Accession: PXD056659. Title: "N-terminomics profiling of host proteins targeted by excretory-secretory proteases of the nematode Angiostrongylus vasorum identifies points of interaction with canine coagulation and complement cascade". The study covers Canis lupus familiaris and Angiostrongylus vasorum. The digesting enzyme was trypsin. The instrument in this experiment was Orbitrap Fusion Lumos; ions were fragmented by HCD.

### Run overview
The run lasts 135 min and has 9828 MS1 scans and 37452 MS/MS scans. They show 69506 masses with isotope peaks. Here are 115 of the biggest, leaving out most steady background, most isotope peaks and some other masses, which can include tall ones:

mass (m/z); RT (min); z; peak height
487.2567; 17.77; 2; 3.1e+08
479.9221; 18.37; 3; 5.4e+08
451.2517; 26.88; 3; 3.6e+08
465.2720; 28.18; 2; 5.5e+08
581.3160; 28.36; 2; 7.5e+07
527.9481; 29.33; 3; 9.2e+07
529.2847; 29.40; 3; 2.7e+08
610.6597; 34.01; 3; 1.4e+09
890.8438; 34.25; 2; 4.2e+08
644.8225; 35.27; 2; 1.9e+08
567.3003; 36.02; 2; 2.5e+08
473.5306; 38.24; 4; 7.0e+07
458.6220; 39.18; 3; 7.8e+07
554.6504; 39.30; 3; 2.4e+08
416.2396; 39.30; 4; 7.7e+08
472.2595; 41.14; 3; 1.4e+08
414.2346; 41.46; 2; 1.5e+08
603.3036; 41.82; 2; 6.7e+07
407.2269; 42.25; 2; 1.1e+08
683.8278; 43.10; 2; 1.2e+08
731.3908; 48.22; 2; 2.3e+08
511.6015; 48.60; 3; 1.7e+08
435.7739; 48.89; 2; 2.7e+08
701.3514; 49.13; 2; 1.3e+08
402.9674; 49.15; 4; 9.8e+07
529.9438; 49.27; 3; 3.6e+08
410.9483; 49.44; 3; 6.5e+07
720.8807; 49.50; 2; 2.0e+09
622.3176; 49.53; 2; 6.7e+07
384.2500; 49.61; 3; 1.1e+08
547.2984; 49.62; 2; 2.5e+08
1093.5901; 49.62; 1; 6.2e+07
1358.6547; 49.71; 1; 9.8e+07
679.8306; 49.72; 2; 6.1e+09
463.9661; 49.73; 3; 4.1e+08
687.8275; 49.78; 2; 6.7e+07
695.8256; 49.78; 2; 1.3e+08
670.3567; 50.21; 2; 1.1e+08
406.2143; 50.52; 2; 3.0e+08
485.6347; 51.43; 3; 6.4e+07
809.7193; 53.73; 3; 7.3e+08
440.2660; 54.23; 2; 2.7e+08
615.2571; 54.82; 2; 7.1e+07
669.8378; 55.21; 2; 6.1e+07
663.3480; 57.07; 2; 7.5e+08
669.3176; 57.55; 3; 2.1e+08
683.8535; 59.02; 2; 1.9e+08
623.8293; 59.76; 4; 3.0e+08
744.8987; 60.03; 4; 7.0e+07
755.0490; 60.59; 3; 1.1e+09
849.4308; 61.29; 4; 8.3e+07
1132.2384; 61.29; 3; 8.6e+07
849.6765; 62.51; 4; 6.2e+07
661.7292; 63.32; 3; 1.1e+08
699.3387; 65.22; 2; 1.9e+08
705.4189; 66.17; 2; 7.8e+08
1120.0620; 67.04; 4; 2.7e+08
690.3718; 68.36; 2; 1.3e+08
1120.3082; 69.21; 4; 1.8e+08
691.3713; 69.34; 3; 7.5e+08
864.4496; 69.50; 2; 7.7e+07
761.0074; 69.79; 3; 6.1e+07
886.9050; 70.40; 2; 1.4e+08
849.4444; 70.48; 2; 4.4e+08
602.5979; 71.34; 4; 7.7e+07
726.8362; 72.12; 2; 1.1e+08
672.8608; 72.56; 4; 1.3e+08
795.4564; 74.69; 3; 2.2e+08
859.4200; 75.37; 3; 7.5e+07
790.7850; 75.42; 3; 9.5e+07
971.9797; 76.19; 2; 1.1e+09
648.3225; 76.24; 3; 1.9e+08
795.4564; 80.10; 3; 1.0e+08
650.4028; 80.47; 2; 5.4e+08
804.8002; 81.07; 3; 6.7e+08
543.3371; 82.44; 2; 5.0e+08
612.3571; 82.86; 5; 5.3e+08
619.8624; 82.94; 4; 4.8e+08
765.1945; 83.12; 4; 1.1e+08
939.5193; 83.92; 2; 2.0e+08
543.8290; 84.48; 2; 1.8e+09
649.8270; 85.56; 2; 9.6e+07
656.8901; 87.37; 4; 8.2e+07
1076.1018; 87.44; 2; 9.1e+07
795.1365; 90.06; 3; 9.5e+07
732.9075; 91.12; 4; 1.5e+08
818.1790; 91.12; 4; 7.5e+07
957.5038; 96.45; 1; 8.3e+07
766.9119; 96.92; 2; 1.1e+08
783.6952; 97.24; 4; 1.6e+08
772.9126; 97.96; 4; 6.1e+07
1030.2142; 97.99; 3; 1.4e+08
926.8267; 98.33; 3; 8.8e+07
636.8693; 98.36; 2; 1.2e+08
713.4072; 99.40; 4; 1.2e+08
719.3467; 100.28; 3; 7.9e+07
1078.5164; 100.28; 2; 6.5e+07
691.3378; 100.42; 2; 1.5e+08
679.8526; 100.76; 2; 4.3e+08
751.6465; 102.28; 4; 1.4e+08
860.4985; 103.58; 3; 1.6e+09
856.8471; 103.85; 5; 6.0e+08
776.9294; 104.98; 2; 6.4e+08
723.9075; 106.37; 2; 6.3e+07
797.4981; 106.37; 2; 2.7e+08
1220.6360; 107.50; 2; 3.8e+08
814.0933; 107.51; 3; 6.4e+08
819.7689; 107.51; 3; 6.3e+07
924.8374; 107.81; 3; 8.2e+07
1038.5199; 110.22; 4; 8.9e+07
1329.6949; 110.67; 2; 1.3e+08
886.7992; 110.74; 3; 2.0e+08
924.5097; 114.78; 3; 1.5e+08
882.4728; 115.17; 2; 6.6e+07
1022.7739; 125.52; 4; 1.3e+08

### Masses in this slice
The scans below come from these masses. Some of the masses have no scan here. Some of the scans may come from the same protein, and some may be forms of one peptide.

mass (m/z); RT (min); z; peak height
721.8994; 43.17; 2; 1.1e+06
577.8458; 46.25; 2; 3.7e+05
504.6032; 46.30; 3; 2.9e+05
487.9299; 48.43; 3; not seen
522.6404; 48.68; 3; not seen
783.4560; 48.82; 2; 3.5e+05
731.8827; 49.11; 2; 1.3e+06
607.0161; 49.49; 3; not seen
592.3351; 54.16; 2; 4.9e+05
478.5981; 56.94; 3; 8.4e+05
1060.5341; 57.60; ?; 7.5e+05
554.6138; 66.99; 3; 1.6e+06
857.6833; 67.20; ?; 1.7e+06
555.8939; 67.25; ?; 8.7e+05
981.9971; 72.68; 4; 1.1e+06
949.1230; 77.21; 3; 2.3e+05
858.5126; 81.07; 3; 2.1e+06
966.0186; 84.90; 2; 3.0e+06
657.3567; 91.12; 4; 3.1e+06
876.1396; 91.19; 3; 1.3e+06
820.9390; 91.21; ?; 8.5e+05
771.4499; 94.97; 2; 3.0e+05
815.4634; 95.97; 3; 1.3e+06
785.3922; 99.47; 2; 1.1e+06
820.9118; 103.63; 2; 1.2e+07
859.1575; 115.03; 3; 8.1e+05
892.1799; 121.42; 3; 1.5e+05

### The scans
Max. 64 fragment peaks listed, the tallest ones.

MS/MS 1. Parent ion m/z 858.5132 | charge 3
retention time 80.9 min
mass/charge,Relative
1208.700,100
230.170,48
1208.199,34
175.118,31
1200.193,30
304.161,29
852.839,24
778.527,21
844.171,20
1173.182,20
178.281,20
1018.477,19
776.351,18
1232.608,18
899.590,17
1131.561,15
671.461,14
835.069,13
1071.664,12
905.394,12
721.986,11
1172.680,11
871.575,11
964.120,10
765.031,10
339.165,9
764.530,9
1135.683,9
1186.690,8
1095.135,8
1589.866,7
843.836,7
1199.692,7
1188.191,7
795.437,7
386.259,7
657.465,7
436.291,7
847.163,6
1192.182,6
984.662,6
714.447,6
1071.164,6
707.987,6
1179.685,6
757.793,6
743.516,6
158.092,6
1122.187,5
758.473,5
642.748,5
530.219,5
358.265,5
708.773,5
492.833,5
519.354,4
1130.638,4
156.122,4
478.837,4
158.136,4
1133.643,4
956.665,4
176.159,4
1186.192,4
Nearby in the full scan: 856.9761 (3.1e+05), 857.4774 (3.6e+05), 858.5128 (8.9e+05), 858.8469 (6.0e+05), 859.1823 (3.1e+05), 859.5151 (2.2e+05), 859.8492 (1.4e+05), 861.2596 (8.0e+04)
Shortlist:
#1 (+229.16)-GVK(+229.16)QIK(+229.16)TLIEQTNEER | high
Peak annotations:
ion	m/z
cleaved tag	230.170
y1	175.118
y2	304.161
precursor-NH3+++	852.839
b8++	778.527
y8	1018.477
y6	776.351
y10	1232.608
b10++	899.590
y9	1131.561
b6++	671.461
b9++	835.069
b13++ 13C	1071.664
y7	905.394
b7++	721.986
b4	871.575
b14++	1135.683
y11	1589.866
y11++	795.437
b2	386.259
b4++	436.291
b5	984.662
b13++	1071.164
b3	743.516
y1-NH3	158.092
y4-NH3	530.219
a2	358.265
b5++	492.833
a5	956.665

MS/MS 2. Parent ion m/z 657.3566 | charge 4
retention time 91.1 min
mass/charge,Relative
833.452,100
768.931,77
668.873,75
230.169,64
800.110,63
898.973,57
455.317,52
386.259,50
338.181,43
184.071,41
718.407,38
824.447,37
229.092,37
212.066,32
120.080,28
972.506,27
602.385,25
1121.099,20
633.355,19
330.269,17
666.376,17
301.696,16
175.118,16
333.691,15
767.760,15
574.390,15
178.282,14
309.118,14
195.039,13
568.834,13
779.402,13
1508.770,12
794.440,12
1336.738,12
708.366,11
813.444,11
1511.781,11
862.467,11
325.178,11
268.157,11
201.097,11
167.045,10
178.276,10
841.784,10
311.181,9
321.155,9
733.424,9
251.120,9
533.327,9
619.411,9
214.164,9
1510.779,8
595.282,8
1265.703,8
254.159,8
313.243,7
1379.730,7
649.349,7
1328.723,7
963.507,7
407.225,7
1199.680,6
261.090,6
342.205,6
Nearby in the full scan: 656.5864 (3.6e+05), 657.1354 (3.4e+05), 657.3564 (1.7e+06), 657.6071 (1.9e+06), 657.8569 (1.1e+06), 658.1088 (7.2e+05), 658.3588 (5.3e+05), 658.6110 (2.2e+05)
Shortlist:
#1 NNPK(+229.16)FMETVAEK(+229.16)ALQEYR | high
Peak annotations:
ion	m/z
y12++	833.452
y11++	768.931
y9++	668.873
cleaved tag	230.169
y16+++	800.110
y13++	898.973
internal-PK(+229.16)	455.317
y2	338.181
y10++	718.407
y12-H2O++	824.447
b2	229.092
b2-NH3	212.066
imm(F)	120.080
y14++	972.506
internal-PK(+229.16)F	602.385
y8++	633.355
b4-NH3	666.376
y1	175.118
b4-NH3++	333.691
y15+++	767.760
b3-NH3	309.118
y7++	568.834
y6	779.402
y9	1336.738
y5	708.366
b5-NH3	813.444
internal-PK(+229.16)FME	862.467
a2	201.097
y2-NH3	321.155
internal-PK(+229.16)FM	733.424
y4	595.282
y8	1265.703
y14-H2O++	963.507
b5-NH3++	407.225
internal-ME	261.090
b4++	342.205

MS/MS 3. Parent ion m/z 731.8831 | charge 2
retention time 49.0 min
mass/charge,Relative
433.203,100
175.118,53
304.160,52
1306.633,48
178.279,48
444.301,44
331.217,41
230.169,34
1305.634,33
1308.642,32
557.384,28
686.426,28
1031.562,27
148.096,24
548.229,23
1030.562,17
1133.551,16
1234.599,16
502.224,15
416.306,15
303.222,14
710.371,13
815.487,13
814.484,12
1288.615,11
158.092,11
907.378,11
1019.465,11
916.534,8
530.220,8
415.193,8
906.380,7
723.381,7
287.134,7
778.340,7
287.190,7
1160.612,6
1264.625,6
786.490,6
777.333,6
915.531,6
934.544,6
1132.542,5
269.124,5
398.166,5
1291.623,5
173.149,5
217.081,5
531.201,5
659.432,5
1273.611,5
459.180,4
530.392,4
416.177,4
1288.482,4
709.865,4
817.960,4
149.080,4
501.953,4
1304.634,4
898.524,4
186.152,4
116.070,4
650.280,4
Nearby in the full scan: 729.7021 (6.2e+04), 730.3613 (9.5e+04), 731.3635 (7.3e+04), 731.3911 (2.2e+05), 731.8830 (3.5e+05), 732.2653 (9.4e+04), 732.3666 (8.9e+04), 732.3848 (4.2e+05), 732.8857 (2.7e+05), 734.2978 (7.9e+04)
Shortlist:
#1 (+229.16)-TLIEQTN(+0.98)EER | high
Peak annotations:
ion	m/z
y3	433.203
y1	175.118
y2	304.160
b2	444.301
b1	331.217
cleaved tag	230.169
b3	557.384
b4	686.426
y4	548.229
b7	1030.562
a2	416.306
a1	303.222
b5	814.484
y1-NH3	158.092
y8	1019.465
y4-H2O	530.220
y3-H2O	415.193
y7	906.380
y2-NH3	287.134
a5	786.490
y6	777.333
b6	915.531
y9	1132.542
internal-TN(+0.98)	217.081
y4-NH3	531.201
y3-NH3	416.177

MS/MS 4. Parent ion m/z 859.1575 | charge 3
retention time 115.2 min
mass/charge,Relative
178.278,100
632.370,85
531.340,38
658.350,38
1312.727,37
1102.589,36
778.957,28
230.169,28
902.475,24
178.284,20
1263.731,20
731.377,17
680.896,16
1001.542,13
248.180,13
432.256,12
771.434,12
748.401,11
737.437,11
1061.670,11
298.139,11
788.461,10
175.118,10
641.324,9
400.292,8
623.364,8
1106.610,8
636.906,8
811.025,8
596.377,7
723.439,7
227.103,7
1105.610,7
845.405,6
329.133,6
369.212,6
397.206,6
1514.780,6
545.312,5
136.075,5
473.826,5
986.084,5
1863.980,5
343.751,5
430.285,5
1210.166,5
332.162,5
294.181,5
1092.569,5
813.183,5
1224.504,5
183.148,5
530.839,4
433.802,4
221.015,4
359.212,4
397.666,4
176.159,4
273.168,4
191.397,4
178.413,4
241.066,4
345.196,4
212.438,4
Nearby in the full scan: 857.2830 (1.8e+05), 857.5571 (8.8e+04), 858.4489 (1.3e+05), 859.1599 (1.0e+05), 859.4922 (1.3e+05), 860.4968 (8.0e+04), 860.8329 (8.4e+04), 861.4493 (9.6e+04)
Shortlist:
#1 (+229.16)-VK(+229.16)LFDSDPITVMIPEAVSR | high
Peak annotations:
ion	m/z
b7++	632.370
b5++	531.340
y6	658.350
y12	1312.727
y10	1102.589
b10-H2O++	778.957
cleaved tag	230.169
y8	902.475
b7	1263.731
b8++	680.896
y9	1001.542
y4	432.256
y7	771.434
b9++	737.437
b5	1061.670
internal-PEA	298.139
y1	175.118
y6-NH3	641.324
b3++	400.292
b7-H2O++	623.364
internal-PE	227.103
internal-PEAV	397.206
y14	1514.780
b4++	473.826
b2++	343.751
internal-TVM	332.162

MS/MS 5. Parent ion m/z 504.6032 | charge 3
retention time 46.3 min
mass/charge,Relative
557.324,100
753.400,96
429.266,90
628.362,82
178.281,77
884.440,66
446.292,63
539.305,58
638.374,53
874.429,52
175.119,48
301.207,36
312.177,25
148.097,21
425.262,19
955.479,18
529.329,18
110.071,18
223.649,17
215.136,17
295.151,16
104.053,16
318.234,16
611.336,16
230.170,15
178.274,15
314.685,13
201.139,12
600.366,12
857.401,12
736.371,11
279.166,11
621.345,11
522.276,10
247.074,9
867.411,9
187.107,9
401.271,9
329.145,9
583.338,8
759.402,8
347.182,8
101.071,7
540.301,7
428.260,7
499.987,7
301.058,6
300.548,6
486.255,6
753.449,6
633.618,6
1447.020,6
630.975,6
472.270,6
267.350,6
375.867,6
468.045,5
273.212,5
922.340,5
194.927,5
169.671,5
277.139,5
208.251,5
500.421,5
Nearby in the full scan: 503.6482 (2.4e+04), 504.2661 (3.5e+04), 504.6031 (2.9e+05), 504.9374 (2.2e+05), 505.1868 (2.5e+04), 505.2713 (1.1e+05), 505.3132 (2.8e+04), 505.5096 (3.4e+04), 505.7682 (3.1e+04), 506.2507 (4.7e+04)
Shortlist:
#1 (+229.16)-AQQAMDVNLHR | high
Peak annotations:
ion	m/z
b3	557.324
y6	753.400
b2	429.266
b4	628.362
y7	884.440
y4	539.305
y5	638.374
b6	874.429
y1	175.119
b1	301.207
y2	312.177
y3	425.262
y8	955.479
a3	529.329
imm(H)	110.071
y2-NH3	295.151
imm(M)	104.053
b4-NH3	611.336
cleaved tag	230.170
a4	600.366
b6-NH3	857.401
y6-NH3	736.371
y5-NH3	621.345
y4-NH3	522.276
internal-MD	247.074
y7-NH3	867.411
a2	401.271
internal-DVN	329.145
b5	759.402
imm(Q)	101.071
b3-NH3	540.301
a1	273.212

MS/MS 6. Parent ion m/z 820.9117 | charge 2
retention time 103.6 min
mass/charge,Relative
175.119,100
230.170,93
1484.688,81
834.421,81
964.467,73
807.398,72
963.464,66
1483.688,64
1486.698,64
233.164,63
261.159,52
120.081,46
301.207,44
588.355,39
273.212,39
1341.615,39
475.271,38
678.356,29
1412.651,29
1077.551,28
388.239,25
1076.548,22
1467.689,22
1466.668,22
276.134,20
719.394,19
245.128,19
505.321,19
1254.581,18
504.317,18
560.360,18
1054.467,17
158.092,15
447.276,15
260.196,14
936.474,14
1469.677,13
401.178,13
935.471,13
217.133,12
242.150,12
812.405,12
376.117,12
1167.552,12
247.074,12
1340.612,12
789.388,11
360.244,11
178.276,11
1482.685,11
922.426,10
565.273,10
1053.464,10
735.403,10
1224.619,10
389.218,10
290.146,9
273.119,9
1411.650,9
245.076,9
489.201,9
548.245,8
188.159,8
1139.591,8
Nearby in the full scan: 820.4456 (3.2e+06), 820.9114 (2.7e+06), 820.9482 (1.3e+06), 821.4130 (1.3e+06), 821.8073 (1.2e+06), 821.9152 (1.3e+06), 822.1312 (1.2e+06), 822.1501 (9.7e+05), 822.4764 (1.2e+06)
Shortlist:
#1 (+229.16)-ASSIMDELFQDR | high
Peak annotations:
ion	m/z
y1	175.119
cleaved tag	230.170
b6	834.421
b7 13C	964.467
y6	807.398
b7	963.464
internal-LF-CO	233.164
internal-LF	261.159
imm(F)	120.081
b1	301.207
b4	588.355
a1	273.212
b3	475.271
y5	678.356
b8 13C	1077.551
b2	388.239
b8	1076.548
internal-FQ	276.134
b5	719.394
a4	560.360
y1-NH3	158.092
a3	447.276
a7 13C	936.474
y3-NH3	401.178
a7	935.471
internal-MDE	376.117
internal-MD	247.074
y11	1340.612
y6-H2O	789.388
a2	360.244
y7	922.426
y4	565.273
y8	1053.464
internal-LFQ	389.218
y2	290.146
y2-NH3	273.119
internal-DE	245.076
internal-IMDE	489.201
y4-NH3	548.245

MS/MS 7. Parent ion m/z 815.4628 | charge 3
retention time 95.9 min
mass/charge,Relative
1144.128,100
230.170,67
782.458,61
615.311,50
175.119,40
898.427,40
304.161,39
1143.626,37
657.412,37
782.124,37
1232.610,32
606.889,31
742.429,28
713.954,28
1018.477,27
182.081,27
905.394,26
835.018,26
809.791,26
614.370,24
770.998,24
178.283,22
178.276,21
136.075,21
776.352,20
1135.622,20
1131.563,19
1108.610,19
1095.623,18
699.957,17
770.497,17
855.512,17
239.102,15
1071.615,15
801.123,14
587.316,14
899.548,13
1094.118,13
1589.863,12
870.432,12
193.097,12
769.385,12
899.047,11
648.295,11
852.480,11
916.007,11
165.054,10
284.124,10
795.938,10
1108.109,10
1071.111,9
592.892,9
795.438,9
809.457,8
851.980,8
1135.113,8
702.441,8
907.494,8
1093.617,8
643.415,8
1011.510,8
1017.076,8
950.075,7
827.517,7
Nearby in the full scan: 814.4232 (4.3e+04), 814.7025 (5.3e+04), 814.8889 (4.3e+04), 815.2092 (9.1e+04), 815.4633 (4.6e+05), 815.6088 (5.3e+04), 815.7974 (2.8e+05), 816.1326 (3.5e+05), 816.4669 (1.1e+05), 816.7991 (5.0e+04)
Compared with scan 1, the neutral mass is about 129.15 Da lighter. Recurring here: that scan's y2, y6, y7, y8, y9, y10, y11 and y11++. Moved by the same mass, divided by the ion's charge: that scan's b3 to 614.370, b4 to 742.429, b5 to 855.512, b6++ to 606.889, b7++ to 657.412.
Shortlist:
#1 (+229.16)-GVK(+100.02)QIK(+229.16)TLIEQTNEER | medium
Peak annotations:
ion	m/z
cleaved tag	230.170
y1	175.119
y2	304.161
b7++	657.412
y10	1232.610
b6++	606.889
b4	742.429
b8++	713.954
y8	1018.477
y7	905.394
b10++	835.018
precursor-NH3+++	809.791
b3	614.370
b9++ 13C	770.998
y6	776.352
y9	1131.563
b9++	770.497
b5	855.512
b14++ 13C	1071.615
b11++ 13C	899.548
y11	1589.863
b11++	899.047
y5	648.295
y12++ 13C	852.480
y13++	916.007
y11++ 13C	795.938
b14++	1071.111
y11++	795.438
precursor-H2O+++	809.457
y12++	851.980
y13-NH3++	907.494
a5	827.517

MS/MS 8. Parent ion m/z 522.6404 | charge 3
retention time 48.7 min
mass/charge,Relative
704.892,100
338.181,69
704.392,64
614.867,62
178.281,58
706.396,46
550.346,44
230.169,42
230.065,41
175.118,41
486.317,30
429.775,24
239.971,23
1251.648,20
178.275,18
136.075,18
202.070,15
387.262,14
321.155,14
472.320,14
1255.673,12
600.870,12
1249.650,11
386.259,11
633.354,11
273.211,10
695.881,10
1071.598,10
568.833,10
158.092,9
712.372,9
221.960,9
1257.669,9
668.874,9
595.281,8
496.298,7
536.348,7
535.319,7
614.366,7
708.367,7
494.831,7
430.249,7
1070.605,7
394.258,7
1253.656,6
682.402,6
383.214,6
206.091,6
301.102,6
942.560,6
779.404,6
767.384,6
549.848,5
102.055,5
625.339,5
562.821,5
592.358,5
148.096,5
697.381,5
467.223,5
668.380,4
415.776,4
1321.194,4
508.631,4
Relative to scan 2, the neutral mass is about 1060.50 Da lighter. Shared peaks include that scan's y1, y2, y4, y5, y6, y7++ and y8++.
Shortlist:
#1 (+229.16)-AEK(+229.16)ALQEYR | high
Peak annotations:
ion	m/z
y2	338.181
b7++	614.867
b6++	550.346
cleaved tag	230.169
y1	175.118
b5++	486.317
b4++	429.775
imm(Y)	136.075
y2-NH3	321.155
y8++	633.354
a1	273.211
y7++	568.833
y1-NH3	158.092
y4	595.281
y5	708.367
b2	430.249
b3++	394.258
y6	779.404
imm(E)	102.055
y3	467.223

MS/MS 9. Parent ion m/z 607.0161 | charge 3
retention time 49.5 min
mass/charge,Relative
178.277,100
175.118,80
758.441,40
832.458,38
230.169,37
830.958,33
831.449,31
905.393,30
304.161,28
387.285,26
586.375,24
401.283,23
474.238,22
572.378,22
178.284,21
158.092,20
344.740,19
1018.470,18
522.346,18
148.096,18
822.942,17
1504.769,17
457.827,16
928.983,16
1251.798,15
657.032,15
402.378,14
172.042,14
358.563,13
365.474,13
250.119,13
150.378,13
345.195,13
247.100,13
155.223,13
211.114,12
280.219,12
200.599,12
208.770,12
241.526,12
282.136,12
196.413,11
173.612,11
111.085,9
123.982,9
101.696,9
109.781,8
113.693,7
Relative to scan 1, this peptide measures about 754.49 Da lighter. The peaks in common include scan 1's y1, y2, y7 and y8. Shifted by that mass, divided by the ion's charge: that scan's b7++ to 344.740 (b2++ here), b8++ to 401.283 (b3++ here), b9++ to 457.827 (b4++ here), b10++ to 522.346 (b5++ here), b14++ to 758.441 (b9++ here).
Shortlist:
#1 (+229.16)-K(+229.16)TLIEQTNEER | high
Peak annotations:
ion	m/z
y1	175.118
b9++	758.441
cleaved tag	230.169
y7	905.393
y2	304.161
b6++	586.375
b3++	401.283
y1-NH3	158.092
b2++	344.740
y8	1018.470
b5++	522.346
b4++	457.827

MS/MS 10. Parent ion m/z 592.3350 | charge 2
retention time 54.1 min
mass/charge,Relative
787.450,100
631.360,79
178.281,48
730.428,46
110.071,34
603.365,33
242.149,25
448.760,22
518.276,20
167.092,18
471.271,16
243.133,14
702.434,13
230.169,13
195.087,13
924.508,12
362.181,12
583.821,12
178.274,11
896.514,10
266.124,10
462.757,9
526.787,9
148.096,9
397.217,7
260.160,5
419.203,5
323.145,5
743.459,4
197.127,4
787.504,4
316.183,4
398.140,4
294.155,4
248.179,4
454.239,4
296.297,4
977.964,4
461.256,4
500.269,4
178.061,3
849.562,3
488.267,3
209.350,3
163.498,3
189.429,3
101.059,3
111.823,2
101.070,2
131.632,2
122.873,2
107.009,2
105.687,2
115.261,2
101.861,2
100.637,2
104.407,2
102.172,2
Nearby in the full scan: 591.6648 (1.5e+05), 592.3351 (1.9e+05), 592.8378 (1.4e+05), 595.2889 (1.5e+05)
Shortlist:
#1 (+229.16)-SGSGLVGHQL | high
Peak annotations:
ion	m/z
b7	787.450
b5	631.360
b6	730.428
imm(H)	110.071
a5	603.365
y2-H2O	242.149
b4	518.276
internal-GH-CO	167.092
y2-NH3	243.133
a6	702.434
cleaved tag	230.169
internal-GH	195.087
b8	924.508
precursor-NH3++	583.821
a8	896.514
internal-HQ	266.124
b8++	462.757
b9++	526.787
y3	397.217
y2	260.160
internal-GHQ	323.145
internal-VGH	294.155
y4	454.239
b3	461.256
b4-H2O	500.269
imm(Q)	101.070

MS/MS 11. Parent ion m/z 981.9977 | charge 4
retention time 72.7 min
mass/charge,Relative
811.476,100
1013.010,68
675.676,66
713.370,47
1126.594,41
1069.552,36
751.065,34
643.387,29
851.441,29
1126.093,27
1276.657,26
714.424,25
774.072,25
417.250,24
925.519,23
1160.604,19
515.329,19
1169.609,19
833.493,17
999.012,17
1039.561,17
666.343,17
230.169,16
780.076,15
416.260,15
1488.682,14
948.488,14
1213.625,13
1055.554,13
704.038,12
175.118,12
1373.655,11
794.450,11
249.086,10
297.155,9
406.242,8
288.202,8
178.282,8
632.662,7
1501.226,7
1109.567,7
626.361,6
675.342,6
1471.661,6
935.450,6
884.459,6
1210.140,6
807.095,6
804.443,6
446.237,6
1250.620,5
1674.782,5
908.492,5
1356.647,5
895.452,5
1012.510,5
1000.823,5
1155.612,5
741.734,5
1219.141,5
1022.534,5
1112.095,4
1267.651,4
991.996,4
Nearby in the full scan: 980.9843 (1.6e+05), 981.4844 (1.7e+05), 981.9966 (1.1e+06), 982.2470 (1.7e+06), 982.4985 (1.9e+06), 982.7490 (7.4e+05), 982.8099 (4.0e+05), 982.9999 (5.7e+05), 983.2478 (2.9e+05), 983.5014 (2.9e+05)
Shortlist:
#1 (+229.16)-MK(+229.16)DQC(+57.02)EK(+229.16)C(+57.02)QEILSVDC(+57.02)SSNNPAQVQLR | high
Peak annotations:
ion	m/z
y7	811.476
b10++	1013.010
b10+++	675.676
b11+++	713.370
y10	1126.594
b11++	1069.552
b12+++	751.065
y5	643.387
b15+++	851.441
b12++	1126.093
b15++	1276.657
y6	714.424
b3++	417.250
y8	925.519
b13-H2O++	1160.604
y4	515.329
b13++	1169.609
b3	833.493
y9	1039.561
cleaved tag	230.169
b13+++	780.076
y3	416.260
y13	1488.682
b9++	948.488
y11	1213.625
y1	175.118
y12	1373.655
y7-NH3	794.450
internal-PAQ	297.155
y7++	406.242
y2	288.202
b9+++	632.662
y10-NH3	1109.567
y5-NH3	626.361
y13-NH3	1471.661
b8++	884.459
b14-H2O++	1210.140
b7++	804.443
b6	1250.620
y15	1674.782
y8-NH3	908.492
b19+++	1000.823
b14++	1219.141
y9-NH3	1022.534
b15-H2O++	1267.651

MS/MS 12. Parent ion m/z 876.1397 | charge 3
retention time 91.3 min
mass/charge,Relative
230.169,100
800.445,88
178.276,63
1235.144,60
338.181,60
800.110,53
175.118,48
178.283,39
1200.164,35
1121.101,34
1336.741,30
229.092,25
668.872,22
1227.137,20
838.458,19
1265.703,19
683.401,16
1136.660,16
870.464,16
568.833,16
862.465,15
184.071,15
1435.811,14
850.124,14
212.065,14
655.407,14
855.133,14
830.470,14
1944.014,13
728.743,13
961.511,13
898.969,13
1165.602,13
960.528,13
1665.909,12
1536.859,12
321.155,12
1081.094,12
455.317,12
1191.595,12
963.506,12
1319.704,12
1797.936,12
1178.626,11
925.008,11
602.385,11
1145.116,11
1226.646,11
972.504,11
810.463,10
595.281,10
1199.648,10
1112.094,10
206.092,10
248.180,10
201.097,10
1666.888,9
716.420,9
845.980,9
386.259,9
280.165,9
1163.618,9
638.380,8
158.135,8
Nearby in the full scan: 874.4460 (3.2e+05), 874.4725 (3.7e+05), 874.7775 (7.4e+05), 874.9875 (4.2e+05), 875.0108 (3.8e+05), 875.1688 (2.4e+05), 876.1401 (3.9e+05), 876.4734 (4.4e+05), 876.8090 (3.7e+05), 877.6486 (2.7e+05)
The same neutral mass as scan 2, at another charge and at about the same time. The peaks in common include that scan's y4, y7++, y8, y9, y9++, y13++, y14++ and y16+++.
Shortlist:
#1 NNPK(+229.16)FMETVAEK(+229.16)ALQEYR | high
Peak annotations:
ion	m/z
cleaved tag	230.169
y16+++ 13C	800.445
y2	338.181
y16+++	800.110
y1	175.118
y9	1336.741
b2	229.092
y9++	668.872
y8	1265.703
b4	683.401
y7	1136.660
precursor-NH3+++	870.464
y7++	568.833
internal-PK(+229.16)FME	862.465
y10	1435.811
b2-NH3	212.065
a4	655.407
b5	830.470
y14	1944.014
b6	961.511
y13++	898.969
y12	1665.909
y11	1536.859
y2-NH3	321.155
b8	1191.595
y14-H2O++	963.506
y9-NH3	1319.704
internal-PK(+229.16)F	602.385
b16++	1145.116
b17++	1226.646
y14++	972.504
y4	595.281
y16++	1199.648
a2	201.097

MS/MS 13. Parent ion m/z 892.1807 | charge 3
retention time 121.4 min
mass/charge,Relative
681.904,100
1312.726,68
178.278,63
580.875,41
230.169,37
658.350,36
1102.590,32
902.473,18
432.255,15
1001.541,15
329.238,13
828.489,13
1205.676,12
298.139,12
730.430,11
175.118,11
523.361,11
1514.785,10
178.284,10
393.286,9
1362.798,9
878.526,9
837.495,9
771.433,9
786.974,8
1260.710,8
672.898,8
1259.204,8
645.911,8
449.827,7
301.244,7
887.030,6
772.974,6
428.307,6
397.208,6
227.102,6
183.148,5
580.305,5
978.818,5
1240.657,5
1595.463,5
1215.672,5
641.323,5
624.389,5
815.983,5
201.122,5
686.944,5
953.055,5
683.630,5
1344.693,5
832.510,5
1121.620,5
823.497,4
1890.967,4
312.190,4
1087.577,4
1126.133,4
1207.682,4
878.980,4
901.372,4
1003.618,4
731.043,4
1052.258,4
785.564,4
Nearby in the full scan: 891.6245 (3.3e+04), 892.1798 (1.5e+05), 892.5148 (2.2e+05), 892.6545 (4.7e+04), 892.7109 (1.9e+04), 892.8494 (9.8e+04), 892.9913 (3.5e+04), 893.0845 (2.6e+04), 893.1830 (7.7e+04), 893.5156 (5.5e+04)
Against scan 4, this peptide measures about 99.07 Da heavier. Shared peaks include that scan's y4, y6, y7, y8, y9, y10, y12 and y14. Moved by the same mass, divided by the ion's charge: that scan's b2++ to 393.286 (b3++ here), b3++ to 449.827 (b4++ here), b4++ to 523.361 (b5++ here), b5++ to 580.875 (b6++ here), b7 to 1362.798 (b8 here).
Shortlist:
#1 (+229.16)-VVK(+229.16)LFDSDPITVMIPEAVSR | high
Peak annotations:
ion	m/z
b8++	681.904
y12	1312.726
b6++	580.875
cleaved tag	230.169
y6	658.350
y10	1102.590
y8	902.473
y4	432.255
y9	1001.541
b1	329.238
b11-H2O++	828.489
internal-PEA	298.139
b9++	730.430
y1	175.118
b5++	523.361
y14	1514.785
b3++	393.286
b8	1362.798
b11++	837.495
y7	771.433
b10++	786.974
b8-H2O++	672.898
b4++	449.827
a1	301.244
b12++	887.030
b2	428.307
internal-PEAV	397.208
internal-PE	227.102
y11	1215.672
y6-NH3	641.323
b7++	624.389
internal-TV	201.122
internal-PIT	312.190
b3	785.564

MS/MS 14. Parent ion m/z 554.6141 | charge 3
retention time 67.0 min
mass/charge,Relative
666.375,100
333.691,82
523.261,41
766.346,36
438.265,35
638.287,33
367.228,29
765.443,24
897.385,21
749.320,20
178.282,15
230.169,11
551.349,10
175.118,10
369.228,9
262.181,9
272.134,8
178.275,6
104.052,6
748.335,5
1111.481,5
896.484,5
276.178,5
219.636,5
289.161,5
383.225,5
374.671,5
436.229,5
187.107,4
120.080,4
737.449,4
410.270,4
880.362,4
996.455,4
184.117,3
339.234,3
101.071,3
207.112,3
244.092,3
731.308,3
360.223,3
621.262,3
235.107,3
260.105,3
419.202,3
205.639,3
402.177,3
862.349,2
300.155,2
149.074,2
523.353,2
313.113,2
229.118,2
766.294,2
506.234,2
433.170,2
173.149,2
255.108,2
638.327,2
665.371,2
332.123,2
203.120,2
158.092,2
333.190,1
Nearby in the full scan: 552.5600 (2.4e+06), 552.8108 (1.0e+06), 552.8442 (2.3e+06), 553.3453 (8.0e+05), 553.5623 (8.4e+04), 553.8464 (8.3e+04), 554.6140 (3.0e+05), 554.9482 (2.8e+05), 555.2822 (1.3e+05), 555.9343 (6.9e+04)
Shortlist:
#1 (+229.16)-HALDVMQDSFNR | high
Peak annotations:
ion	m/z
b4	666.375
b4++	333.691
y4	523.261
y6	766.346
b2	438.265
y5	638.287
b1	367.228
b5	765.443
y7	897.385
y6-NH3	749.320
cleaved tag	230.169
b3	551.349
y1	175.118
y2-NH3	272.134
imm(M)	104.052
y6-H2O	748.335
y9	1111.481
b6	896.484
b3++	276.178
b2++	219.636
y2	289.161
b5++	383.225
y6-H2O++	374.671
y3	436.229
imm(F)	120.080
a5	737.449
a2	410.270
y7-NH3	880.362
y8	996.455
b1++	184.117
a1	339.234
imm(Q)	101.071
internal-SF-CO	207.112
internal-QD	244.092
y5-NH3	621.262
internal-SF	235.107
internal-MQ	260.105
y3-NH3	419.202
internal-ALD	300.155
a3	523.353
internal-LD	229.118
y4-NH3	506.234
y1-NH3	158.092

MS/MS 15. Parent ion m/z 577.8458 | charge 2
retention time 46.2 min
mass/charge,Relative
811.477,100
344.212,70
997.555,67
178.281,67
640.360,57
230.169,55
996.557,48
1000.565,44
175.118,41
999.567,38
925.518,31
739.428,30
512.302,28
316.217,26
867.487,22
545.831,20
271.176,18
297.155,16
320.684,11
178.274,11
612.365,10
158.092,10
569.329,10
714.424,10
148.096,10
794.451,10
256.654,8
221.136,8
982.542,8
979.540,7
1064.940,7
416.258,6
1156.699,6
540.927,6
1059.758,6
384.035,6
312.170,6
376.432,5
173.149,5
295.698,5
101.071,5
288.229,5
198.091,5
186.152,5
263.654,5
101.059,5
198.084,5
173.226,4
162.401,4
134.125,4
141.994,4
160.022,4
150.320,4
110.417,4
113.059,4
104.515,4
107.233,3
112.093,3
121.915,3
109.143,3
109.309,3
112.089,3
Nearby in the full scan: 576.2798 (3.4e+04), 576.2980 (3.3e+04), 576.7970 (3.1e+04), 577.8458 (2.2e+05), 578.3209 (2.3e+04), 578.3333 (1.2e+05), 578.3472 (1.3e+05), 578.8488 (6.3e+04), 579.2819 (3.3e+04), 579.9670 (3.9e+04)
Compared with scan 11, the neutral mass is about 2770.28 Da lighter. Recurring here: that scan's y1, y3, y6 and y7.
Shortlist:
#1 (+229.16)-NPAQVQLR | high
Peak annotations:
ion	m/z
y7	811.477
b1	344.212
b4	640.360
cleaved tag	230.169
y1	175.118
b5	739.428
b3	512.302
a1	316.217
b6	867.487
y2-NH3	271.176
internal-PAQ	297.155
a4	612.365
y1-NH3	158.092
precursor-NH3++	569.329
y6	714.424
y7-NH3	794.451
y3	416.258
imm(Q)	101.071

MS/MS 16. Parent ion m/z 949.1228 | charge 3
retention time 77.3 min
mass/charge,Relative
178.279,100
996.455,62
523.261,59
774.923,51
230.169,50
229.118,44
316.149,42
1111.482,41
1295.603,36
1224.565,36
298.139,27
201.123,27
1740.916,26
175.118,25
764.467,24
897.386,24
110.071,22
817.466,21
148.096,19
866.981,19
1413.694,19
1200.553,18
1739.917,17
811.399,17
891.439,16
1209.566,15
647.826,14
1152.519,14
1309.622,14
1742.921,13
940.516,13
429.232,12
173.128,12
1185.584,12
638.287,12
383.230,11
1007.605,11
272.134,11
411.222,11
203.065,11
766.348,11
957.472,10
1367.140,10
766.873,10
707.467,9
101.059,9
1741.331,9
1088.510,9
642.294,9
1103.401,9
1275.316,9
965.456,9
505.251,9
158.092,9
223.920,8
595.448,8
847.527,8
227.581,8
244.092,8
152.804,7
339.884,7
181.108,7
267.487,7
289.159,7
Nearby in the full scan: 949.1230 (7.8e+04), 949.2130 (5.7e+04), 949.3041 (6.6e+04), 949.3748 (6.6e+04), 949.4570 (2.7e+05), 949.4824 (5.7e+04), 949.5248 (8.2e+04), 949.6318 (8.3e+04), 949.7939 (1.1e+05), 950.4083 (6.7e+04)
Relative to scan 14, the neutral mass is about 1183.53 Da heavier. Recurring here: that scan's y1, y2, y4, y5, y6, y7, y8 and y9. Shifted by that mass, divided by the ion's charge: scan 14's b2++ to 811.399 (b14++ here).
Shortlist:
#1 IDSLLENDRQQTHALDVMQDSFNR | high
Peak annotations:
ion	m/z
y8	996.455
y4	523.261
b2	229.118
b3	316.149
y9	1111.482
y11	1295.603
y10	1224.565
b3-H2O	298.139
a2	201.123
y1	175.118
y7	897.386
imm(H)	110.071
b12	1413.694
y20-NH3++	1200.553
b14++	811.399
b11-H2O++	647.826
y19++	1152.519
b4	429.232
y5	638.287
y2-NH3	272.134
b4-H2O	411.222
internal-DS	203.065
y6	766.348
b13-H2O++	766.873
y4-H2O	505.251
y1-NH3	158.092
internal-EN	244.092
y2	289.159

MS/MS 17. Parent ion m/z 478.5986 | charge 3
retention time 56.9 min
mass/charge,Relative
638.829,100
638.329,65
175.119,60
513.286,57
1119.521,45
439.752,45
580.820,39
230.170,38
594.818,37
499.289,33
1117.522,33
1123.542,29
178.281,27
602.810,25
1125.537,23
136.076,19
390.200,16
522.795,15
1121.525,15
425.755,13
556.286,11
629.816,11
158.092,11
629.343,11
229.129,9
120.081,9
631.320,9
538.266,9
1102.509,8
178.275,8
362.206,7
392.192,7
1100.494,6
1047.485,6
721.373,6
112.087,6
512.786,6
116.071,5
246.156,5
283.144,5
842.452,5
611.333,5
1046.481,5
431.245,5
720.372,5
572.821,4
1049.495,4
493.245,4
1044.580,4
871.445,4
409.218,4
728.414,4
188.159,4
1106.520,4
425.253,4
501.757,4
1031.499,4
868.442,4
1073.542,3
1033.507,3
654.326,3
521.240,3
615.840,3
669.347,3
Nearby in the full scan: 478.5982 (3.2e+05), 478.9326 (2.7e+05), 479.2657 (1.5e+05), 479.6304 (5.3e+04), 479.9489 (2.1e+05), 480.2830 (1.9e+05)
Shortlist:
#1 (+229.16)-C(+57.02)MK(+229.16)FYAR | high
Peak annotations:
ion	m/z
y1	175.119
b4++	513.286
b3++	439.752
cleaved tag	230.170
b5++	594.818
imm(Y)	136.076
b1	390.200
y6++	522.795
y4	556.286
y1-NH3	158.092
y2-NH3	229.129
imm(F)	120.081
a1	362.206
y3-NH3	392.192
imm(R-NH3)	112.087
y2	246.156
a2	493.245
y6	1044.580
y3	409.218
b2	521.240

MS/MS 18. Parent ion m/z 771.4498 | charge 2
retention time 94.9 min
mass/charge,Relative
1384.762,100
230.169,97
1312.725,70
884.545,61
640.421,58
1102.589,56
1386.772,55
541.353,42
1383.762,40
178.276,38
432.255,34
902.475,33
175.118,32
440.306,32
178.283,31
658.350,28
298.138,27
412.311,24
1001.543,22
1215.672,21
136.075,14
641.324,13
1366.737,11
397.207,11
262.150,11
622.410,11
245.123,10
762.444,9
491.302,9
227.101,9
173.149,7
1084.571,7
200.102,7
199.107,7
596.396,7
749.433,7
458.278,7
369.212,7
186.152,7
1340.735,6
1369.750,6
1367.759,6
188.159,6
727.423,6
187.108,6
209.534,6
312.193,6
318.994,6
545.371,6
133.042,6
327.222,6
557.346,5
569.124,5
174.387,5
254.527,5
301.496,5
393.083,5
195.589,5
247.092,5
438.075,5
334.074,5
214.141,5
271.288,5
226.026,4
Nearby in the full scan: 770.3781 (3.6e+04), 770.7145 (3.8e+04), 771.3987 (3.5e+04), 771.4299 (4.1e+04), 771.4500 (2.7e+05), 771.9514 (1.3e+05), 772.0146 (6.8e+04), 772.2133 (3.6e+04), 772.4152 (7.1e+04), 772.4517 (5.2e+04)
Against scan 4, the neutral mass is about 1033.57 Da lighter. The peaks in common include scan 4's y1, y4, y6, y8, y9 and y10.
Shortlist:
#1 (+229.16)-PITVMIPEAVSR | high
Peak annotations:
ion	m/z
cleaved tag	230.169
b6	884.545
b4	640.421
y10	1102.589
b3	541.353
y4	432.255
y8	902.475
y1	175.118
b2	440.306
y6	658.350
internal-PEA	298.138
a2	412.311
y9	1001.543
y11	1215.672
y6-NH3	641.324
internal-PEAV	397.207
y2	262.150
b4-H2O	622.410
y2-NH3	245.123
precursor-H2O++	762.444
internal-PE	227.101
y10-H2O	1084.571
internal-PE-CO	199.107
internal-VS	187.108
b1	327.222

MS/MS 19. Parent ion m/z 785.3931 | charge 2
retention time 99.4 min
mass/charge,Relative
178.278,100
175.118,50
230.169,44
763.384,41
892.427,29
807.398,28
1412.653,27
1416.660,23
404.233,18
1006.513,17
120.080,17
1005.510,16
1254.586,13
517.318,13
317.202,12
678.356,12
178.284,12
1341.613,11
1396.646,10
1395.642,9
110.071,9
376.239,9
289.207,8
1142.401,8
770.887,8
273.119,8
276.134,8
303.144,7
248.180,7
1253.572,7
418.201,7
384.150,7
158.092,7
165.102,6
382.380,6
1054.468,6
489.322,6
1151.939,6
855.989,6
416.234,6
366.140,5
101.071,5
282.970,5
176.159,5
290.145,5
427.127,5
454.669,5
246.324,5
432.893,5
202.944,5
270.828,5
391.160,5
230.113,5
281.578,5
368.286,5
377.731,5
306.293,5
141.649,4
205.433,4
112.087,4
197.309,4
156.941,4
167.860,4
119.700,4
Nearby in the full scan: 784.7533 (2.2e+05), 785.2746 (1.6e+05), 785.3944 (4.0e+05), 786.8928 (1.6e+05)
Relative to scan 6, the neutral mass is about 71.04 Da lighter. The peaks in common include that scan's y1, y2, y5 and y6. Shifted by that mass: that scan's b2 to 317.202 (b1 here), b3 to 404.233 (b2 here), b4 to 517.318 (b3 here), b6 to 763.384 (b5 here), b7 to 892.427 (b6 here).
Shortlist:
#1 (+229.16)-SSIMDELFQDR | high
Peak annotations:
ion	m/z
y1	175.118
cleaved tag	230.169
b5	763.384
b6	892.427
y6	807.398
b2	404.233
b7 13C	1006.513
imm(F)	120.080
b7	1005.510
b3	517.318
b1	317.202
y5	678.356
a2	376.239
a1	289.207
y2-NH3	273.119
y10	1253.572
y3	418.201
y1-NH3	158.092
a3	489.322
imm(Q)	101.071
y2	290.145
internal-FQD	391.160
imm(R-NH3)	112.087

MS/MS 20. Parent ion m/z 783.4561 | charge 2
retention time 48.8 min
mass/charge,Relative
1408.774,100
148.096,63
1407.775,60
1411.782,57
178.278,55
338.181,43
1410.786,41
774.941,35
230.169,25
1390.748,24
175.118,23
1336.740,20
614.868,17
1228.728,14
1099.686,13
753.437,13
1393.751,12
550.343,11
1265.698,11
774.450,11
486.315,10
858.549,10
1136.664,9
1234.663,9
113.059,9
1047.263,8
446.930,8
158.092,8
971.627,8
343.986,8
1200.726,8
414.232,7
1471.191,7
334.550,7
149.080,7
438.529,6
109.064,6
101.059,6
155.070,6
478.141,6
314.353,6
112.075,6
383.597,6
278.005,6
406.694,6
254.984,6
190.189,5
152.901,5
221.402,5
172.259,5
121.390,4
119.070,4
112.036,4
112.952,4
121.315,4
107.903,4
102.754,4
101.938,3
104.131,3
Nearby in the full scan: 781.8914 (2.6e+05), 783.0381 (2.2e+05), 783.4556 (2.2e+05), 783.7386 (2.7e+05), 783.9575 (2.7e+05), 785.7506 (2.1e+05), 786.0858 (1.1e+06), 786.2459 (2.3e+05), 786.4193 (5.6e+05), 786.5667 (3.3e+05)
Same neutral mass as scan 8, in a different charge state and at about the same time. The peaks in common include scan 8's b5++, b6++, b7++, y1 and y2.
Shortlist:
#1 (+229.16)-AEK(+229.16)ALQEYR | high
Peak annotations:
ion	m/z
y2	338.181
precursor-NH3++	774.941
cleaved tag	230.169
y1	175.118
b7++	614.868
b7	1228.728
b6	1099.686
b6++	550.343
y8	1265.698
precursor-H2O++	774.450
b5++	486.315
b4	858.549
y7	1136.664
y1-NH3	158.092
b5	971.627
a7	1200.726

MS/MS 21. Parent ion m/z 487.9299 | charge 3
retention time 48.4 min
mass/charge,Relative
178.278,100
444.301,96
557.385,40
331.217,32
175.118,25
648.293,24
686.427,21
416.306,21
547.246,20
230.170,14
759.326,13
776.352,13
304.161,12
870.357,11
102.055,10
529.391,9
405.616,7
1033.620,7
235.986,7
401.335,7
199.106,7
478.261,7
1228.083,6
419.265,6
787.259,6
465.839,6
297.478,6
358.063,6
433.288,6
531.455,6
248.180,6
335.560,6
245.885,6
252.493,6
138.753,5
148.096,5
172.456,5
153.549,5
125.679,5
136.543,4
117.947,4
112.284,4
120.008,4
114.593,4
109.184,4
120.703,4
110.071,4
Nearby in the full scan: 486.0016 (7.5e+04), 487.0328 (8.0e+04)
Against scan 3, this peptide measures about 0.98 Da lighter. Recurring here: scan 3's b1, b2, b3, b4, y1 and y2. Shifted by that mass: that scan's y4 to 547.246, y6 to 776.352.
Shortlist:
#1 (+229.16)-TLIEQTNEER | high
Peak annotations:
ion	m/z
b2	444.301
b3	557.385
b1	331.217
y1	175.118
y5	648.293
b4	686.427
a2	416.306
y4	547.246
cleaved tag	230.170
y6-NH3	759.326
y6	776.352
y2	304.161
imm(E)	102.055
a3	529.391

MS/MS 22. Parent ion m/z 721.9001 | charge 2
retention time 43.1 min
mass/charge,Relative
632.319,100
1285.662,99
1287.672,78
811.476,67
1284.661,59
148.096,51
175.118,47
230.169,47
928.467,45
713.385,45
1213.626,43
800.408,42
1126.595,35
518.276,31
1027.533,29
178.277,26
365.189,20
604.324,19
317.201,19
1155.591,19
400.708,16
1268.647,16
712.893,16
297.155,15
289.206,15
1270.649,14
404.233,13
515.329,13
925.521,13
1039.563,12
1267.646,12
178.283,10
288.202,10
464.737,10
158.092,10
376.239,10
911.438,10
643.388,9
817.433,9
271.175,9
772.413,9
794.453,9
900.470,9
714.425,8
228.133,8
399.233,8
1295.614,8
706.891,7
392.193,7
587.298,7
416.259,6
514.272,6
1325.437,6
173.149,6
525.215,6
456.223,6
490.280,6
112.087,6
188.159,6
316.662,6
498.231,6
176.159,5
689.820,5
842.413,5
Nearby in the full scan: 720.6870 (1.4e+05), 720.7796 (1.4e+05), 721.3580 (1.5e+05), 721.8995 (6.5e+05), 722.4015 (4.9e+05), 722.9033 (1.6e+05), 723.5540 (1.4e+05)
Against scan 15, this peptide measures about 288.11 Da heavier. Recurring here: scan 15's y1, y3, y6 and y7. Moved by the same mass: that scan's b1 to 632.319 (b4 here), b3 to 800.408 (b6 here), b4 to 928.467 (b7 here), b5 to 1027.533 (b8 here), b6 to 1155.591 (b9 here).
Shortlist:
#1 (+229.16)-SSNNPAQVQLR | high
Peak annotations:
ion	m/z
b4	632.319
y7	811.476
y1	175.118
cleaved tag	230.169
b7	928.467
precursor-NH3++	713.385
b6	800.408
y10	1126.595
b3	518.276
b8	1027.533
a4	604.324
b1	317.201
b9	1155.591
precursor-H2O++	712.893
internal-PAQ	297.155
a1	289.206
b2	404.233
y4	515.329
y8	925.521
y9	1039.563
y2	288.202
y1-NH3	158.092
a2	376.239
b7-NH3	911.438
y5	643.388
y2-NH3	271.175
a6	772.413
y7-NH3	794.453
a7	900.470
y6	714.425
internal-QV	228.133
y3-NH3	399.233
y3	416.259
a3	490.280
imm(R-NH3)	112.087

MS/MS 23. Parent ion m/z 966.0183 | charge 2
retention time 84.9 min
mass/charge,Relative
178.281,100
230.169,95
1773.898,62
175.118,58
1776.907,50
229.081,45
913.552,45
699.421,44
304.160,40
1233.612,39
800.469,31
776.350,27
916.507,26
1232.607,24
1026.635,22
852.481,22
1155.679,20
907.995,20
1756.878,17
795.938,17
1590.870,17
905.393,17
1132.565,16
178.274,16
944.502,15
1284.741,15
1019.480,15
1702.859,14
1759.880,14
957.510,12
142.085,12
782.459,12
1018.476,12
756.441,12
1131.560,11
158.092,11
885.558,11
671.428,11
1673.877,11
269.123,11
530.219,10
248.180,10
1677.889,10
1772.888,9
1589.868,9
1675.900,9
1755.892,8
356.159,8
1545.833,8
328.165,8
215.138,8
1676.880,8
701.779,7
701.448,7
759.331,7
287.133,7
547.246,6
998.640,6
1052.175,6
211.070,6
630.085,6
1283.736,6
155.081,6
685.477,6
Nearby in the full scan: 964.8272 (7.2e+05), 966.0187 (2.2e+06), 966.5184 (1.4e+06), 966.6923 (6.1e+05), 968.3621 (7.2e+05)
Compared with scan 9, the neutral mass is about 112.00 Da heavier. Shared peaks include scan 9's y1, y2, y7 and y8.
Shortlist:
#1 (+229.16)-QIK(+100.02)TLIEQTNEER | fairly high
Peak annotations:
ion	m/z
cleaved tag	230.169
y1	175.118
b5	913.552
b3	699.421
y2	304.160
b4	800.469
y6	776.350
y10	1232.607
b6	1026.635
b7	1155.679
y7	905.393
y8 13C	1019.480
precursor-NH3++	957.510
b4-H2O	782.459
y8	1018.476
y9	1131.560
y1-NH3	158.092
a5	885.558
a3	671.428
y4-NH3	530.219
y6-NH3	759.331
y2-NH3	287.133
y4	547.246
a6	998.640
b8	1283.736

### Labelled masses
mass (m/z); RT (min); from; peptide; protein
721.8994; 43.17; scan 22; (+229.16)-SSNNPAQVQLR; CLU
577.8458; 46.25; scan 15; (+229.16)-NPAQVQLR; CLU
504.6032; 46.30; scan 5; (+229.16)-AQQAMDVNLHR; CLU
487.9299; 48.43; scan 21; (+229.16)-TLIEQTNEER; CLU
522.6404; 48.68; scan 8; (+229.16)-AEK(+229.16)ALQEYR; CLU
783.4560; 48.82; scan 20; (+229.16)-AEK(+229.16)ALQEYR; CLU
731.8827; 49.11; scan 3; (+229.16)-TLIEQTN(+0.98)EER; CLU
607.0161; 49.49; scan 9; (+229.16)-K(+229.16)TLIEQTNEER; CLU
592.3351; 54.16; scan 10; (+229.16)-SGSGLVGHQL; CLU
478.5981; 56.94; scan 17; (+229.16)-C(+57.02)MK(+229.16)FYAR; CLU
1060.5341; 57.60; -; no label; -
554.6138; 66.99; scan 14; (+229.16)-HALDVMQDSFNR; CLU
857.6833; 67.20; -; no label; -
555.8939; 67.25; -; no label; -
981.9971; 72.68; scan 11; (+229.16)-MK(+229.16)DQC(+57.02)EK(+229.16)C(+57.02)QEILSVDC(+57.02)SSNNPAQVQLR; CLU
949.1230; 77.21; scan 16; IDSLLENDRQQTHALDVMQDSFNR; CLU
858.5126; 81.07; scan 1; (+229.16)-GVK(+229.16)QIK(+229.16)TLIEQTNEER; CLU
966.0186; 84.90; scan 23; (+229.16)-QIK(+100.02)TLIEQTNEER; CLU
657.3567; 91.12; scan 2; NNPK(+229.16)FMETVAEK(+229.16)ALQEYR; CLU
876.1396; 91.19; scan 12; NNPK(+229.16)FMETVAEK(+229.16)ALQEYR; CLU
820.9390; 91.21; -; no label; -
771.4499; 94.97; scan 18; (+229.16)-PITVMIPEAVSR; CLU
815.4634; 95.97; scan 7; (+229.16)-GVK(+100.02)QIK(+229.16)TLIEQTNEER (uncertain); CLU, if the peptide is right
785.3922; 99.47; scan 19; (+229.16)-SSIMDELFQDR; CLU
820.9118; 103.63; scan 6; (+229.16)-ASSIMDELFQDR; CLU
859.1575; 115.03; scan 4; (+229.16)-VK(+229.16)LFDSDPITVMIPEAVSR; CLU
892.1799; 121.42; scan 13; (+229.16)-VVK(+229.16)LFDSDPITVMIPEAVSR; CLU

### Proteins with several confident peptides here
- Scans 1, 2, 3, 4, 5, 6, 8, 9, 10, 11, 12, 13, 14, 15, 16, 17, 18, 19, 20, 21, 22 and 23: 19 peptides of Clusterin (CLU, P25473, Canis lupus). These scans cover residues 52-67, 121-127, 131-140, 159-194, 253-263, 294-320 and 402-439 of its 445 residues. Scan 7 may belong here too.